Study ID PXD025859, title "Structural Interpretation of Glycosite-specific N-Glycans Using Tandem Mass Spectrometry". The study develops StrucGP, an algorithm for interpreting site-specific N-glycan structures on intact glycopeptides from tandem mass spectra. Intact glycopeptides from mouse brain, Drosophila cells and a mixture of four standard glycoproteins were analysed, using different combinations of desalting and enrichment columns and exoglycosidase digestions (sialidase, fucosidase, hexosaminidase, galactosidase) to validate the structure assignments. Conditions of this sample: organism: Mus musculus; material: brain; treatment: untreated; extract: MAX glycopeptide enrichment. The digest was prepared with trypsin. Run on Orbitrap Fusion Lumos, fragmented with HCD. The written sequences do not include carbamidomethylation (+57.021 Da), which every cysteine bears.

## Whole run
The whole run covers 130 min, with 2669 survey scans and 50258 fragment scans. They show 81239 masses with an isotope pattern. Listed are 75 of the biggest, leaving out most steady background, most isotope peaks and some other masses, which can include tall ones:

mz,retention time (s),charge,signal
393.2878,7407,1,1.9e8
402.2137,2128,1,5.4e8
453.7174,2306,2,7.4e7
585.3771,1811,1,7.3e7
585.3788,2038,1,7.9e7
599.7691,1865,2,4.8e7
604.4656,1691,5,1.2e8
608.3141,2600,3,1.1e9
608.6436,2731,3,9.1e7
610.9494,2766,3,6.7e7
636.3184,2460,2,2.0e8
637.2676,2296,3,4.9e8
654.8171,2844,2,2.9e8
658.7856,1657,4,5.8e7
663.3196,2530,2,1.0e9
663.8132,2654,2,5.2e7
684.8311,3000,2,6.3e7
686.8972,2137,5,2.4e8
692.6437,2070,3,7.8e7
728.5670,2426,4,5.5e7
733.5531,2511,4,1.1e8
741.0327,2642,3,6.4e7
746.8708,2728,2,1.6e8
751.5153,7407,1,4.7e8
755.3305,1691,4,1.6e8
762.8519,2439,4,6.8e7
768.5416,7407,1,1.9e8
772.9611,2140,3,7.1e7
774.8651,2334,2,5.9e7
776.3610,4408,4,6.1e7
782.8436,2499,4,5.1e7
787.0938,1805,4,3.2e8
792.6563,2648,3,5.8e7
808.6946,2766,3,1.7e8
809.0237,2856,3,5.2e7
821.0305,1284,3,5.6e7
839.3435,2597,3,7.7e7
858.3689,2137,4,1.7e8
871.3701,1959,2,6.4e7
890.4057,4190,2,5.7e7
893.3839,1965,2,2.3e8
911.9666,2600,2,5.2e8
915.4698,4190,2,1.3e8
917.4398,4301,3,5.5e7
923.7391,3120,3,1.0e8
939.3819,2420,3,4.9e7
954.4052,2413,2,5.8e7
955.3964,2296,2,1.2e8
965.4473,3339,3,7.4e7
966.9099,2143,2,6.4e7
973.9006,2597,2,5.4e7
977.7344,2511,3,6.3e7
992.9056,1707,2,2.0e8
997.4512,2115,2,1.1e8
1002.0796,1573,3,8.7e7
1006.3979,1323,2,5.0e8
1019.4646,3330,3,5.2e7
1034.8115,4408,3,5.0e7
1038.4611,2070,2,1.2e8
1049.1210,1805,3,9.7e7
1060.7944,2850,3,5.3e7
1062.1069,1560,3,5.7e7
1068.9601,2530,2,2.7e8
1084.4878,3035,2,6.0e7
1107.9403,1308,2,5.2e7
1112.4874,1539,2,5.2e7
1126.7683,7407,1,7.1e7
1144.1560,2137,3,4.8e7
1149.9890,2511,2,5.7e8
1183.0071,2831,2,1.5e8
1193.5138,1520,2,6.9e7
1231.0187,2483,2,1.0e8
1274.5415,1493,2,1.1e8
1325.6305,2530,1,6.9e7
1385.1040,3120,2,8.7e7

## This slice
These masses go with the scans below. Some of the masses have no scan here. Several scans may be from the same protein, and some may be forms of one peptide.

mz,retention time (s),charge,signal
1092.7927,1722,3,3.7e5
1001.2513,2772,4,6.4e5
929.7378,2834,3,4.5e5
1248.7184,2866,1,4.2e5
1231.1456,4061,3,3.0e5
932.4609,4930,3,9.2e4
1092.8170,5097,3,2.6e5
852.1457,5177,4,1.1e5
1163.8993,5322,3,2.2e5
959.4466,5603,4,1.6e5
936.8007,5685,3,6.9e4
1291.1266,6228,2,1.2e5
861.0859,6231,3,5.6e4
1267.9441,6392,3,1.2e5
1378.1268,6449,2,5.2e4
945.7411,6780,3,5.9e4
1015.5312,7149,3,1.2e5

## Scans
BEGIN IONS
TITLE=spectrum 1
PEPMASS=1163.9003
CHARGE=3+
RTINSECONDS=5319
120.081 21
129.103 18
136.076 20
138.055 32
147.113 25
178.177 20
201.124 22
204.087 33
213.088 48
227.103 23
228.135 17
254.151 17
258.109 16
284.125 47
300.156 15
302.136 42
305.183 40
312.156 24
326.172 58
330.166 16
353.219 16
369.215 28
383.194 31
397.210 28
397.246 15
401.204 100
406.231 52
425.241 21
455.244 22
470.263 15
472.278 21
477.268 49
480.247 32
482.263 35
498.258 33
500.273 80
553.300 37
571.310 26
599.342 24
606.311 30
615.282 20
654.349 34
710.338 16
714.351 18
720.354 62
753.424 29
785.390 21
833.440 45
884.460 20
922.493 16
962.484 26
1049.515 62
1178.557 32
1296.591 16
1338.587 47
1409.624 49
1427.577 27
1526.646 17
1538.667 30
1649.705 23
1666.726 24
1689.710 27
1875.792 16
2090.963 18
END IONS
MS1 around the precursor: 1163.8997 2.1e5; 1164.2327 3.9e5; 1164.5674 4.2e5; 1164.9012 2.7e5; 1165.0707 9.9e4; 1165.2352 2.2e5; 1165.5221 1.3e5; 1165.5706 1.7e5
What each peak is:
y1 147.113
y3 305.183
y4 406.231
y5 477.268
y6 606.311
y7 720.354
y8 833.440
y9 962.484
y10 1049.515
y11 1178.557
y12 1338.587
y13 1409.624
y14 1538.667
y15 1666.726
y19 2090.963
b2 201.124
b3 330.166
b4 401.204
b5 500.273
b6 599.342
y1-18 129.103
y15-17 1649.705
b3-18 312.156
b4-18 383.194
b5-18 482.263
b8-18 753.424
b9-18 884.460
a5 472.278
internal PD 213.088
internal PE 227.103
internal VQ 228.135
internal QE 258.109
internal PEG 284.125
internal EAV 300.156
internal TEA 302.136
internal PDL 326.172
internal GLTP 369.215
internal PEGL 397.210
internal PDLV 425.241
internal LVQE 470.263
internal PEGLT 498.258
internal PDLVQ 553.300
Likeliest peptide: VTEAVVATMPEGLTPDLVQEACESELNEATGTK
Reliability: secure
From: Reticulon-4 (Rtn4, Q99P72)

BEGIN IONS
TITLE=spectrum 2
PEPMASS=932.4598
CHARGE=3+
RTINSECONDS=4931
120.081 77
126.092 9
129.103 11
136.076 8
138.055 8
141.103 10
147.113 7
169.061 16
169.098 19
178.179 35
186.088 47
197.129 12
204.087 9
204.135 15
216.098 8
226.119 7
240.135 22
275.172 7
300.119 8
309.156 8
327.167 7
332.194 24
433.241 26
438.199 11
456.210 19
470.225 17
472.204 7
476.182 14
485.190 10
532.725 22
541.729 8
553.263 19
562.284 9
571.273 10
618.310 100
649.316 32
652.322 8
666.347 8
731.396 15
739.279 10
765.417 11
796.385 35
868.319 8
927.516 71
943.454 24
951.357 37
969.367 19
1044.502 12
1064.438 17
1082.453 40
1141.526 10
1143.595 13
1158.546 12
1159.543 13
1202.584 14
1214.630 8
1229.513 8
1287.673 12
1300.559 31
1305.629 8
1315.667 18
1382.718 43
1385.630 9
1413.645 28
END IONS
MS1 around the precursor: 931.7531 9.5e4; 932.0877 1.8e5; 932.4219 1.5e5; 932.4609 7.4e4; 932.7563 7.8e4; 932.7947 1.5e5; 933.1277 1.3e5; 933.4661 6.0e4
What each peak is:
y1 147.113
y6 618.310
y7 731.396
y9 927.516
y11 1143.595
y12 1214.630
y14 1382.718
b7 739.279
b8 868.319
b9 969.367
b9^2+ 485.190
b10 1082.453
b10^2+ 541.729
b11 1229.513
b12 1300.559
b13 1413.645
y1-18 129.103
b9-18 951.357
b9-18^2+ 476.182
b10-18 1064.438
b10-18^2+ 532.725
b12-98 1202.584
b13-98 1315.667
internal PA-28 141.103
internal PA 169.098
internal PV 197.129
internal PAA 240.135
internal PAAS 327.167
internal PAASE 456.210
internal PSSAE 472.204
internal PAASEP 553.263
imm F 120.081
Likeliest peptide: RGSGS(+79.97)VDETLFALPAASEPVIPSSAEK
Reliability: uncertain
Other possibilities: RGS(+79.97)GSVDETLFALPAASEPVIPSSAEK, uncertain
Localization is not certain.
From: Reticulon-4 (Rtn4, Q99P72)

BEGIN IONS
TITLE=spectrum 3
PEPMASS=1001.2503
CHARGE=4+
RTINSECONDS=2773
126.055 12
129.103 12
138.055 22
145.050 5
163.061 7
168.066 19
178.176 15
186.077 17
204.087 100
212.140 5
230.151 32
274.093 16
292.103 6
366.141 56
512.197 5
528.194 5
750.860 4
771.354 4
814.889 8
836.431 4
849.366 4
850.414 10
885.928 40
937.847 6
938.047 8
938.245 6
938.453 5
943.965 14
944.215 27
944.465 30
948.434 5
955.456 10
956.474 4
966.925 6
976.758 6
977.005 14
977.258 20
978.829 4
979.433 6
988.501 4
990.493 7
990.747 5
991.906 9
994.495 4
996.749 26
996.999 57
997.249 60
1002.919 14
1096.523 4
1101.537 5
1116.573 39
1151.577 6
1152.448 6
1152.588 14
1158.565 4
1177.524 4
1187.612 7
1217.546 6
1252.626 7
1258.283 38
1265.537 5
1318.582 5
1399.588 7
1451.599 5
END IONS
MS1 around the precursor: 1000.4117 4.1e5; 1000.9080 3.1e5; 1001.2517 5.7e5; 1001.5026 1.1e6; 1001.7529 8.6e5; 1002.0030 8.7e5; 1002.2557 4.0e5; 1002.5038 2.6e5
What each peak is:
y7 836.431
y9 994.495
y19^2+ 996.999
y22^2+ 1116.573
y24^2+ 1187.612
y33^3+ 1096.523
y35^3+ 1158.565
y38^3+ 1258.283
y38^4+ 943.965
b2 230.151
b15^2+ 750.860
b16^2+ 814.889
b17^2+ 850.414
b18^2+ 885.928
y1-18 129.103
y18-18^2+ 938.453
y19-17^2+ 988.501
b2-18 212.140
precursor-98^4+ 976.758
precursor-18^4+ 996.749
y38^4+ isotope 944.215
y38^4+ 2nd isotope 944.465
precursor-98^4+ isotope 977.005
precursor-98^4+ 2nd isotope 977.258
Likeliest peptide: TKPMASVSNAHTSSTQAAPAAVTAPTLSSNQGTPTS(+79.97)PVKK
Reliability: favoured
Other possibilities: TKPMASVSNAHTSSTQAAPAAVTAPTLSSNQGTPT(+79.97)SPVKK, outside chance
Localization is not certain.
From: Protein phosphatase 1 regulatory subunit 12A (Ppp1r12a, Q9DBR7)

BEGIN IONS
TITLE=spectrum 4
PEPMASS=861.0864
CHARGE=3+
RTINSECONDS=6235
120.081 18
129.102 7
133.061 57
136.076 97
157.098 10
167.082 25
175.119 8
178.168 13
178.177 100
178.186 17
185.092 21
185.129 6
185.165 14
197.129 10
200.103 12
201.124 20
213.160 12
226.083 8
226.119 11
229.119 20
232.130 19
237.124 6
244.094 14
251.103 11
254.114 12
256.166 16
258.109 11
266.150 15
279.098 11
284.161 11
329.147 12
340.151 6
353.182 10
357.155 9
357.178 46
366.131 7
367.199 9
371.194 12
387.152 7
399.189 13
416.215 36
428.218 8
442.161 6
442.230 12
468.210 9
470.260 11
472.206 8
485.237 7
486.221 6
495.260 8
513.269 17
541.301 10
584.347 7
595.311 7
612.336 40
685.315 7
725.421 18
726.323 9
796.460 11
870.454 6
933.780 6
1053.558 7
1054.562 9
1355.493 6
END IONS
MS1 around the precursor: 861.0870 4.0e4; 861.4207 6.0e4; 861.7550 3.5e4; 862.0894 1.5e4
What each peak is:
y1 133.061
y2 232.130
y4 416.215
b2 229.119
b3 357.178
b4 470.260
b5 541.301
b6 612.336
b7 725.421
b8 796.460
b10 1053.558
y4-17 399.189
y5-18 485.237
y5-17 486.221
b3-17 340.151
b6-17 595.311
a2 201.124
internal SP-28 157.098
internal SP-18 167.082
internal SP 185.092
internal IA 185.129
internal AQ 200.103
internal NE-18 226.083
internal NE 244.094
internal DY-28 251.103
internal IAA 256.166
internal EQ 258.109
internal PSV-18 266.150
internal DY 279.098
internal PSV 284.161
internal AQE 329.147
internal EQI-18 353.182
internal YDS 366.131
internal EQI 371.194
internal DSPS 387.152
internal DYY 442.161
internal EQIA 442.230
internal NELD 472.206
imm Y 136.076
b10 isotope 1054.562
Likeliest peptide: VEQIAAIAQELNELDYYDSPSVN
Reliability: secure
From: Alpha-actinin-1 (Actn1, Q7TPR4) (or a close relative)

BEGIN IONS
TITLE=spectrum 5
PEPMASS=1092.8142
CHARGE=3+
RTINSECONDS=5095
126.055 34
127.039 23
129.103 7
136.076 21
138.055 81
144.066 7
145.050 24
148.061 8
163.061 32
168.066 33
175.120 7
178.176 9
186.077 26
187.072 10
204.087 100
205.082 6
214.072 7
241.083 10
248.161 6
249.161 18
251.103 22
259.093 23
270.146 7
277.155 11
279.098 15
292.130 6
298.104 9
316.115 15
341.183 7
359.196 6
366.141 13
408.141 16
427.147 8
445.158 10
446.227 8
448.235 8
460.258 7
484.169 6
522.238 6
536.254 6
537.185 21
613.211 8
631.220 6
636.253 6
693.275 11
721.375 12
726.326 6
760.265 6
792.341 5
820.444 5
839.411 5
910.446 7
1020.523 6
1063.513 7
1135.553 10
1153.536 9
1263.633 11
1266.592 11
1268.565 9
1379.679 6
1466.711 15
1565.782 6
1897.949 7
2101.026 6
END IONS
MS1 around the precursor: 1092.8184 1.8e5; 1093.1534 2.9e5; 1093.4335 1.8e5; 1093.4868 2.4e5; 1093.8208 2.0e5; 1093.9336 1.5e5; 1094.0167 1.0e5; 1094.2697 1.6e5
What each peak is:
y2 248.161
y10 1063.513
y12 1263.633
b2 277.155
b5 536.254
y1-18 129.103
a2 249.161
ox HexNAc fragment 138.055
ox HexNAc fragment 144.066
ox HexNAc-2H2O 168.066
ox HexNAc-H2O 186.077
ox HexNAc 204.087
ox HexHexNAc 366.141
Y0 1897.949
Y1 2101.026
internal YAG 292.130
internal DEA-18 298.104
internal DEA 316.115
imm Y 136.076
Likeliest peptide: IYAGMVSLMDEAVGN(+1378.48)VTK
Reliability: probable
From: Arylsulfatase B (Arsb, P50429)

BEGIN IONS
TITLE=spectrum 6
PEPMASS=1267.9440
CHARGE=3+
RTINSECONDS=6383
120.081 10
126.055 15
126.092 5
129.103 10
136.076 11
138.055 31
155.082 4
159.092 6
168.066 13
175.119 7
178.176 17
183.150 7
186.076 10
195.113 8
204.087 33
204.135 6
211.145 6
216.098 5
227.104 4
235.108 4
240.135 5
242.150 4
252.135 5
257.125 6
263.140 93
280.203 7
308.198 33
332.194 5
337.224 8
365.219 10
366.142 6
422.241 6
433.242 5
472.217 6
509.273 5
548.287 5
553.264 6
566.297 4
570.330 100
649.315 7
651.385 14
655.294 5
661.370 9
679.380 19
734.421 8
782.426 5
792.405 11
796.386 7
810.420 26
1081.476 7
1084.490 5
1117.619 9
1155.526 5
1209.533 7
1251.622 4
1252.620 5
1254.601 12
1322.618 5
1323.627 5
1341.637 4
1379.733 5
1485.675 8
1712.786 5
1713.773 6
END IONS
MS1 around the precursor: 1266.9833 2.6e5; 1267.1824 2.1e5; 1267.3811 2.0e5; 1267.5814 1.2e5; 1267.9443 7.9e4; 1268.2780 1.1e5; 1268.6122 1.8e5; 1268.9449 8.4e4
What each peak is:
y2 263.140
y5 570.330
y14 1379.733
b2 216.098
b4 472.217
b9 1084.490
b10 1155.526
b11 1254.601
b12 1341.637
b33^2+ 1713.773
b12-18 1323.627
b16-98 1712.786
b29-18^2+ 1485.675
internal PGP 252.135
internal PPL 308.198
internal IPGP 365.219
internal PGPLG 422.241
internal PGPLGS 509.273
internal PEEEAV 655.294
imm F 120.081
Likeliest peptide: SQQQKPEEEAVSSSQS(+79.97)PTATEIPGPLGSGLMPPLPF
Reliability: uncertain
Other possibilities: SQQQKPEEEAVSSS(+79.97)QSPTATEIPGPLGSGLMPPLPF, outside chance; SQQQKPEEEAVSS(+79.97)SQSPTATEIPGPLGSGLMPPLPF, outside chance
Localization is not certain.
From: Reticulon-1 (Rtn1, Q8K0T0), if the peptide is right

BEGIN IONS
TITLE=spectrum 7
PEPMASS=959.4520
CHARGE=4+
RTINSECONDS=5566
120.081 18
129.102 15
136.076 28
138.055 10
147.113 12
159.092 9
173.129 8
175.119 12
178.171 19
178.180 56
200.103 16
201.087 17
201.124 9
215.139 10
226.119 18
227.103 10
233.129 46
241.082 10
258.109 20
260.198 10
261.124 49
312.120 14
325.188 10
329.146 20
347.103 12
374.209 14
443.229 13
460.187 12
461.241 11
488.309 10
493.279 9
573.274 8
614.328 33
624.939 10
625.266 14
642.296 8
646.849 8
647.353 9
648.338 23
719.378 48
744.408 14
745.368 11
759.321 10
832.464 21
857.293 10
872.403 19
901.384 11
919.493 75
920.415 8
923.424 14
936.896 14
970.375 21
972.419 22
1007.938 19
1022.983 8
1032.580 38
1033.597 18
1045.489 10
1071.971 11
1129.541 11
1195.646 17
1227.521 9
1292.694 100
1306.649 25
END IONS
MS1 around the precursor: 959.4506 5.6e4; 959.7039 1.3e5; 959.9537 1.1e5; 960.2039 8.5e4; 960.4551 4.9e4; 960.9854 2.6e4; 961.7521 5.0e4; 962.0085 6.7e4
What each peak is:
y1 147.113
y2 260.198
y4 488.309
y5 648.338
y6 719.378
y7 832.464
y8 919.493
y9 1032.580
y10 1195.646
y11 1292.694
y11^2+ 646.849
b7 857.293
b8 970.375
b10 1227.521
b15^2+ 901.384
b16^2+ 936.896
b16^3+ 624.939
b17^2+ 972.419
b18^2+ 1007.938
b19^2+ 1071.971
y1-18 129.102
b7-98 759.321
b8-98 872.403
b10-98 1129.541
b17-98^2+ 923.424
b19-98^2+ 1022.983
internal IS-28 173.129
internal AQ 200.103
internal EA 201.087
internal IS 201.124
internal EP 227.103
internal PY-28 233.129
internal QE 258.109
internal PY 261.124
internal AQE 329.146
internal ACD 347.103
internal PYI 374.209
internal IACD 460.187
internal PYIS 461.241
imm F 120.081
imm Y 136.076
y11^2+ isotope 647.353
Likeliest peptide: TSDS(+79.97)KEEIKEPESFNAAAQEAEAPYISIACDLIK
Reliability: uncertain
Other possibilities: TS(+79.97)DSKEEIKEPESFNAAAQEAEAPYISIACDLIK, uncertain; T(+79.97)SDSKEEIKEPESFNAAAQEAEAPYISIACDLIK, outside chance
Localization is not certain.
From: Reticulon-4 (Rtn4, Q99P72)

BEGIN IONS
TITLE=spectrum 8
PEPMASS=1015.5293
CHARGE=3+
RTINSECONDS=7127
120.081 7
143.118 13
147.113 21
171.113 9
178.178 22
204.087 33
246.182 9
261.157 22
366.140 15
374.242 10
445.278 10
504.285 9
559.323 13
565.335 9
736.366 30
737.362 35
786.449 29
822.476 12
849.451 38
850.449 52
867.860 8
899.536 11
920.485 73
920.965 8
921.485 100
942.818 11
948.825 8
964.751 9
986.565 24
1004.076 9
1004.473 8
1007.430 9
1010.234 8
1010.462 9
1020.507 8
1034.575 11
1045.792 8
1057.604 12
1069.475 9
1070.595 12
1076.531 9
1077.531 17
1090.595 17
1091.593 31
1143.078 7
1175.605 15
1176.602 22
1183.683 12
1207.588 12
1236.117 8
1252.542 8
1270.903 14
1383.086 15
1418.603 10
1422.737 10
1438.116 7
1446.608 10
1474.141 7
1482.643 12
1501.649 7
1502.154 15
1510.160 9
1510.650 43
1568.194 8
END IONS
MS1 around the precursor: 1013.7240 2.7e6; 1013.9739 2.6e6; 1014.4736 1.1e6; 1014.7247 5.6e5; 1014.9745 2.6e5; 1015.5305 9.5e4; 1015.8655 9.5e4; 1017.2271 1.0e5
What each peak is: none
Likeliest peptide: unidentified
Seems to contain ions of: TVPPAVTGVTFLSGGQSEEEASINLNAINK [z=3] - y1 147.113, y2 261.157, y3 374.242, y4 445.278, y5 559.323, b6 565.335, y7 786.449, b9 822.476, y8 899.536, y9 986.565, y10 1057.604, b11 1070.595

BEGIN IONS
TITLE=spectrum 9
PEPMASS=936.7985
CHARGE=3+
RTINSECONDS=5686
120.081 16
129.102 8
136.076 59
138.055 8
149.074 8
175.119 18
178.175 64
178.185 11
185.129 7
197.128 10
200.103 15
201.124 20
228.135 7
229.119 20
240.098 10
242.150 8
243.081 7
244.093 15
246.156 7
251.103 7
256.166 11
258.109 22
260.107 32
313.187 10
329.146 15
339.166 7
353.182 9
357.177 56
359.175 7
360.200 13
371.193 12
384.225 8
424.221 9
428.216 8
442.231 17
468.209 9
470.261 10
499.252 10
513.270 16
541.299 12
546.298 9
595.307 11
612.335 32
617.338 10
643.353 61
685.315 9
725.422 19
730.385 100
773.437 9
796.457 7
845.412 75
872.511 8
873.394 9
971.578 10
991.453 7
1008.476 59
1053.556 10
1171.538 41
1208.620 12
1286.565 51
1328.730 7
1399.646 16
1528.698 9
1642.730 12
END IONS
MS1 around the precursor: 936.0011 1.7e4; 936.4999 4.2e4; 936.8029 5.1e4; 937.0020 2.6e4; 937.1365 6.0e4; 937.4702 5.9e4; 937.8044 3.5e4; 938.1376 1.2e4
Relative to scan 4, the neutral mass is about 227.14 Da heavier. Recurring here: scan 4's b2, b3, b4, b5, b6, b7, b8 and b10. Moved by the same mass: that scan's y1 to 360.200 (y3 here), y4 to 643.353 (y6 here).
What each peak is:
y1 175.119
y2 246.156
y3 360.200
y5 546.298
y6 643.353
y7 730.385
y8 845.412
y9 1008.476
y10 1171.538
y11 1286.565
y12 1399.646
y13 1528.698
y14 1642.730
b2 229.119
b3 357.177
b4 470.261
b5 541.299
b6 612.335
b7 725.422
b8 796.457
b10 1053.556
y9-17 991.453
b3-18 339.166
b6-17 595.307
a2 201.124
internal IA 185.129
internal AQ 200.103
internal LN 228.135
internal EQ-18 240.098
internal QI 242.150
internal NE 244.093
internal IAA 256.166
internal EQ 258.109
internal QIA 313.187
internal AQE 329.146
internal EQI-18 353.182
internal EQI 371.193
internal QIAA 384.225
internal EQIA 442.231
imm Y 136.076
Likeliest peptide: VEQIAAIAQELNELDYYDSPSVNAR
Reliability: secure
From: Alpha-actinin-1 (Actn1, Q7TPR4) (or a close relative)

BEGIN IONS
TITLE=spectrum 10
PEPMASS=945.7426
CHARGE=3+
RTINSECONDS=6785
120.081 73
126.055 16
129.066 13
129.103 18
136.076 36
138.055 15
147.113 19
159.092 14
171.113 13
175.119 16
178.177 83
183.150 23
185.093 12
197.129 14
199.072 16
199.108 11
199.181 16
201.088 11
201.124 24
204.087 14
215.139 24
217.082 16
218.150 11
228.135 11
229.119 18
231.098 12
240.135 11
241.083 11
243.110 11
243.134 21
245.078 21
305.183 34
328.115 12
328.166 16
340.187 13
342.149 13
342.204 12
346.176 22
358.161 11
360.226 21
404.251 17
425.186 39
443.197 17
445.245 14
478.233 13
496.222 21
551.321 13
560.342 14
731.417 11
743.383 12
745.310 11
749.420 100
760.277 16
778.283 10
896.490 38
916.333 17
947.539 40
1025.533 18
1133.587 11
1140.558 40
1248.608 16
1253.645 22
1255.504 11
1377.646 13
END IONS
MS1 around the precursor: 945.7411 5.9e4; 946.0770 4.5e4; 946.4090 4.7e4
What each peak is:
y1 147.113
y2 218.150
y3 305.183
y4 404.251
y5 551.321
y7 749.420
y8 896.490
y9 1025.533
y10 1140.558
y11 1253.645
b2 217.082
y1-18 129.103
y2-17 201.124
y7-18 731.417
b2-18 199.072
b3-18 328.115
b7-98 778.283
internal FPT-18 328.166
internal PIE 340.187
internal IID 342.204
internal FPT 346.176
internal IDE 358.161
internal PTFV 445.245
imm F 120.081
Likeliest peptide: ESETFS(+79.97)DSS(+79.97)PIEIIDEFPTFVSAK
Reliability: uncertain
Other possibilities: ESET(+79.97)FSDSS(+79.97)PIEIIDEFPTFVSAK, outside chance; ESETFSDS(+79.97)S(+79.97)PIEIIDEFPTFVSAK, outside chance; ES(+79.97)ETFSDSS(+79.97)PIEIIDEFPTFVSAK, outside chance
Localization is not certain.
From: Reticulon-4 (Rtn4, Q99P72), if the peptide is right

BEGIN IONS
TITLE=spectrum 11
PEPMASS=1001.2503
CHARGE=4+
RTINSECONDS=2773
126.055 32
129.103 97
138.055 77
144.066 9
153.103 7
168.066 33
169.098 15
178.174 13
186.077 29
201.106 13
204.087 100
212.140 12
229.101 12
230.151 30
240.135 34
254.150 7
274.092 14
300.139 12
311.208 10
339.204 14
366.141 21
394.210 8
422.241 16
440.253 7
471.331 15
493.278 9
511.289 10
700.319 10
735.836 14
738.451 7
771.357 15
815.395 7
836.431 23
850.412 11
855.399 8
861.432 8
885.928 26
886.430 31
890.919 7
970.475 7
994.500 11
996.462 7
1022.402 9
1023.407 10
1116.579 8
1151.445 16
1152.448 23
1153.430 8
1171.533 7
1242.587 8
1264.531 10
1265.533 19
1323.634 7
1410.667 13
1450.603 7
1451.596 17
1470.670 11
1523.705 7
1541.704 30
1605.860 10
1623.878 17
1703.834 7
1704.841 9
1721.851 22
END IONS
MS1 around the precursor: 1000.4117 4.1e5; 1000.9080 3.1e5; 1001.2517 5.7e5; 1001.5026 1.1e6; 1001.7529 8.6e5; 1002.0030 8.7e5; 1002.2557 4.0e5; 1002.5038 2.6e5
What each peak is:
y4 471.331
y7 836.431
y9 994.500
y12 1323.634
y13 1410.667
y16 1721.851
y16^2+ 861.432
y22^2+ 1116.579
b2 230.151
b17^2+ 850.412
b18^2+ 885.928
y1-18 129.103
y7-98 738.451
y16-98 1623.878
y16-18 1703.834
y16-17 1704.841
b2-18 212.140
b10-17 970.475
internal AAP 240.135
internal PMA 300.139
internal PAAV 339.204
internal PAAVT 440.253
internal PAAVTA 511.289
b18^2+ isotope 886.430
Likeliest peptide: TKPMASVSNAHTSSTQAAPAAVTAPTLSSNQGTPTS(+79.97)PVKK
Reliability: uncertain
From: Protein phosphatase 1 regulatory subunit 12A (Ppp1r12a, Q9DBR7), if the peptide is right

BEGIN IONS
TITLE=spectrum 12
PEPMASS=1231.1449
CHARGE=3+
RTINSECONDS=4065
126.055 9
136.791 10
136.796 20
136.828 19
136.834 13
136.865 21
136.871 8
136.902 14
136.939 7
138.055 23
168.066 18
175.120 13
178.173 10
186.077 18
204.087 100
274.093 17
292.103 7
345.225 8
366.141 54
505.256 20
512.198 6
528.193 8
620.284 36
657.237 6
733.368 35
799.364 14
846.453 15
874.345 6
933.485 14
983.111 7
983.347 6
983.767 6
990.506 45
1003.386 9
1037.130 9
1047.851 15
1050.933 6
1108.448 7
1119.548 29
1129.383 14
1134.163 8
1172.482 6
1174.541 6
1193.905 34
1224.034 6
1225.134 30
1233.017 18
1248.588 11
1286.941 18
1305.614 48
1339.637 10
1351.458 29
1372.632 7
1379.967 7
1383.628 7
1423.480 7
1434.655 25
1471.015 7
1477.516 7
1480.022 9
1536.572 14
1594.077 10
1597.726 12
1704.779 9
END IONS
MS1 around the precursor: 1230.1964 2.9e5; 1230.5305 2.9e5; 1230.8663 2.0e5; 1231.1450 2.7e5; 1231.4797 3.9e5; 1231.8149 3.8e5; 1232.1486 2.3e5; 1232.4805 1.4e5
What each peak is:
y1 175.120
y3 345.225
y4 505.256
y5 620.284
y6 733.368
y7 846.453
y8 933.485
y9 990.506
y10 1119.548
y11 1248.588
y12 1305.614
y13 1434.655
y14 1597.726
y14^2+ 799.364
y20^2+ 1172.482
b8 874.345
b9 1003.386
b13 1477.516
b18^2+ 1047.851
b19^2+ 1129.383
b20^2+ 1193.905
b22^2+ 1286.941
b23^2+ 1351.458
b24^2+ 1379.967
b25^2+ 1423.480
b26^2+ 1480.022
b27^2+ 1536.572
b28^2+ 1594.077
b26-18^2+ 1471.015
precursor-18^3+ 1225.134
Likeliest peptide: GGKEEDEEEDDDEDEDEEYEGEEGSLLDCGLR
Reliability: secure
From: Anoctamin-8 (Ano8, Q6PB70)

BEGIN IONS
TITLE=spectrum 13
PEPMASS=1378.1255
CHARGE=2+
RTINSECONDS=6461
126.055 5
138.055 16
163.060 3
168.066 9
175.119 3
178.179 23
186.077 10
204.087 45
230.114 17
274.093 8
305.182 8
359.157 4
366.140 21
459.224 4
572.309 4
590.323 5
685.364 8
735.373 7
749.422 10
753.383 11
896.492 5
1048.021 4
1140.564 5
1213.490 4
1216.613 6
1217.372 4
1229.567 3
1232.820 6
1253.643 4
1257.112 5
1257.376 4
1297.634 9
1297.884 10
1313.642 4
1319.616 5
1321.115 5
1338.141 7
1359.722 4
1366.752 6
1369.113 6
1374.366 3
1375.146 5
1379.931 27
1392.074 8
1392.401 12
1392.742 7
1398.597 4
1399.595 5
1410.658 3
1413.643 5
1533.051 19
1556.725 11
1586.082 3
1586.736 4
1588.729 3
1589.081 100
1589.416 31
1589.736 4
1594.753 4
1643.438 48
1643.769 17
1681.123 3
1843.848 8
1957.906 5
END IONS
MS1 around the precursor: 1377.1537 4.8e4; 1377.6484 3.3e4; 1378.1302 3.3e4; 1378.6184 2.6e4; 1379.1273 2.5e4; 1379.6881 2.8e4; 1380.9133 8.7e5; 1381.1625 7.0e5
What each peak is:
y3 305.182
y7 749.422
y8 896.492
y10 1140.564
y11 1253.643
precursor-18^2+ 1369.113
Likeliest peptide: ESETFSDSS(+79.97)PIEIIDEFPTFVSAK
Reliability: uncertain
Other possibilities: ESETFSDS(+79.97)SPIEIIDEFPTFVSAK, outside chance; ESET(+79.97)FSDSSPIEIIDEFPTFVSAK, outside chance; ESETFS(+79.97)DSSPIEIIDEFPTFVSAK, outside chance
Localization is not certain.
From: Reticulon-4 (Rtn4, Q99P72), if the peptide is right

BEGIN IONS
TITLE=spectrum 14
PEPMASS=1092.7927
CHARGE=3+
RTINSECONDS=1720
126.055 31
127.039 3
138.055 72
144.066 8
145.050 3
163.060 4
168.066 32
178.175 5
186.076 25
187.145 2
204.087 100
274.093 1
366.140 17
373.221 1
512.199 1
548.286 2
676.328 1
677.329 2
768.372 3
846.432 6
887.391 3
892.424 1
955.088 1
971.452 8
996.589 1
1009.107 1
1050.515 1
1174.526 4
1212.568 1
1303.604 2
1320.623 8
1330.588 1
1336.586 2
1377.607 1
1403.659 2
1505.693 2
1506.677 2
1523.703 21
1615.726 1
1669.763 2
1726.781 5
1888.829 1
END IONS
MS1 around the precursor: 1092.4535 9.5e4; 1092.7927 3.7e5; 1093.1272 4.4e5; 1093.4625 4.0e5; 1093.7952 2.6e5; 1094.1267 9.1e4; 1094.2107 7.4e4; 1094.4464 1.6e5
What each peak is:
y5 548.286
y6 677.329
y8 892.424
b11 1174.526
ox HexNAc fragment 138.055
ox HexNAc fragment 144.066
ox HexNAc-2H2O 168.066
ox HexNAc-H2O 186.076
ox HexNAc 204.087
ox HexHexNAc 366.140
ox HexHexNAcFuc 512.199
Y0 1320.623
Y1 1523.703
Y1+Fuc 1669.763
Y2 1726.781
Y3 1888.829
Likeliest peptide: INNSTNEGMNVK, glycosylated (about 1956 Da of glycan, composition uncertain)
Reliability: probable
From: Glutamate receptor ionotropic, NMDA 2A (Grin2a, P35436)

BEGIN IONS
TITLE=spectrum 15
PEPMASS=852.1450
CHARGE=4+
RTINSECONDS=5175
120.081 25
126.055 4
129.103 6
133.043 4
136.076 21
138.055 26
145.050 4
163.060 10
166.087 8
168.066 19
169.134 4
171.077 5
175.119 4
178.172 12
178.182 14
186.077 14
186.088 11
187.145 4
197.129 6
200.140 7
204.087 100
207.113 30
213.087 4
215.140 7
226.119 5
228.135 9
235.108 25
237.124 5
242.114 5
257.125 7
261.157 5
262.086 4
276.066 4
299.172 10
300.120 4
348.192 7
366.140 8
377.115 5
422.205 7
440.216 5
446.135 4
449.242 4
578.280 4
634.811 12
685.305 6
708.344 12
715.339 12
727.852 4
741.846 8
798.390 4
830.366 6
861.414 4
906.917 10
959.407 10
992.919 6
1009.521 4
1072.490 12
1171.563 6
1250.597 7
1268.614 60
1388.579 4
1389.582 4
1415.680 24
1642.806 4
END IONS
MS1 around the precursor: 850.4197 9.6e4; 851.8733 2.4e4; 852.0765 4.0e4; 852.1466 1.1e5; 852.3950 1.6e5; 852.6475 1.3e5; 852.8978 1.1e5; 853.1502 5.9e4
What each peak is:
y2 261.157
y5 578.280
y6 715.339
y7 830.366
y8 959.407
y9 1072.490
y10 1171.563
y11 1268.614
y11^2+ 634.811
y12 1415.680
y12^2+ 708.344
y14 1642.806
b2 235.108
b3 348.192
b4 449.242
y1-18 129.103
y11-18 1250.597
a2 207.113
internal PV-28 169.134
internal AN 186.088
internal IT-28 187.145
internal PV 197.129
internal NI-28 200.140
internal IT 215.140
internal NI 228.135
internal AAN 257.125
internal TC 262.086
internal CD 276.066
internal ANI 299.172
internal TCD 377.115
imm F 120.081
imm C(cam) 133.043
imm Y 136.076
Likeliest peptide: AYITCDSFSSATESTAANIFPVLEDHTSENK
Reliability: probable
From: Reticulon-4 (Rtn4, Q99P72)

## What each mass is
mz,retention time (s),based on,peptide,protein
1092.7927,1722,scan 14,"INNSTNEGMNVK with an N-glycan of about 1956 Da, composition not settled",Grin2a
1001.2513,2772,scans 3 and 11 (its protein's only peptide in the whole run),TKPMASVSNAHTSSTQAAPAAVTAPTLSSNQGTPTS(+79.97)PVKK (site uncertain),Ppp1r12a (rests on one peptide)
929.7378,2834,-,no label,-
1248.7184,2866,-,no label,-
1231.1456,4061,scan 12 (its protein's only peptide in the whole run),GGKEEDEEEDDDEDEDEEYEGEEGSLLDCGLR,Ano8 (rests on one peptide)
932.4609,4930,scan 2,RGSGS(+79.97)VDETLFALPAASEPVIPSSAEK (site uncertain),Rtn4
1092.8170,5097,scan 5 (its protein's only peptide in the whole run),IYAGMVSLMDEAVGN(+1378.48)VTK,Arsb (rests on one peptide)
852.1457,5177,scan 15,AYITCDSFSSATESTAANIFPVLEDHTSENK,Rtn4
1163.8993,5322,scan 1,VTEAVVATMPEGLTPDLVQEACESELNEATGTK,Rtn4
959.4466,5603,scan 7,TSDS(+79.97)KEEIKEPESFNAAAQEAEAPYISIACDLIK (site uncertain),Rtn4
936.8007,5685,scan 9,VEQIAAIAQELNELDYYDSPSVNAR,Actn1 (or a close relative)
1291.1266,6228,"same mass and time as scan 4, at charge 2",VEQIAAIAQELNELDYYDSPSVN,Actn1 (or a close relative)
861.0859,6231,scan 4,VEQIAAIAQELNELDYYDSPSVN,Actn1 (or a close relative)
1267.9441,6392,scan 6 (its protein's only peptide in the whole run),SQQQKPEEEAVSSSQS(+79.97)PTATEIPGPLGSGLMPPLPF (uncertain),"Rtn1, if the peptide is right (rests on one peptide)"
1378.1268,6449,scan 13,ESETFSDSS(+79.97)PIEIIDEFPTFVSAK (only a guess),"Rtn4, if the peptide is right"
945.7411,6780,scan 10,ESETFS(+79.97)DSS(+79.97)PIEIIDEFPTFVSAK (only a guess),"Rtn4, if the peptide is right"
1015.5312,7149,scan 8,no label,-

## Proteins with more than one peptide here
- Scans 1, 2, 7 and 15: 4 peptides of Reticulon-4 (Rtn4, Q99P72). These scans cover residues 163-189, 440-470, 516-548 and 648-681 of its 1162 residues. Scans 10 and 13 may belong here too.
- Scans 4 and 9: 2 peptides of Alpha-actinin-1 (Actn1, Q7TPR4). These scans cover residues 451-475 of its 892 residues. Each could also come from a close relative.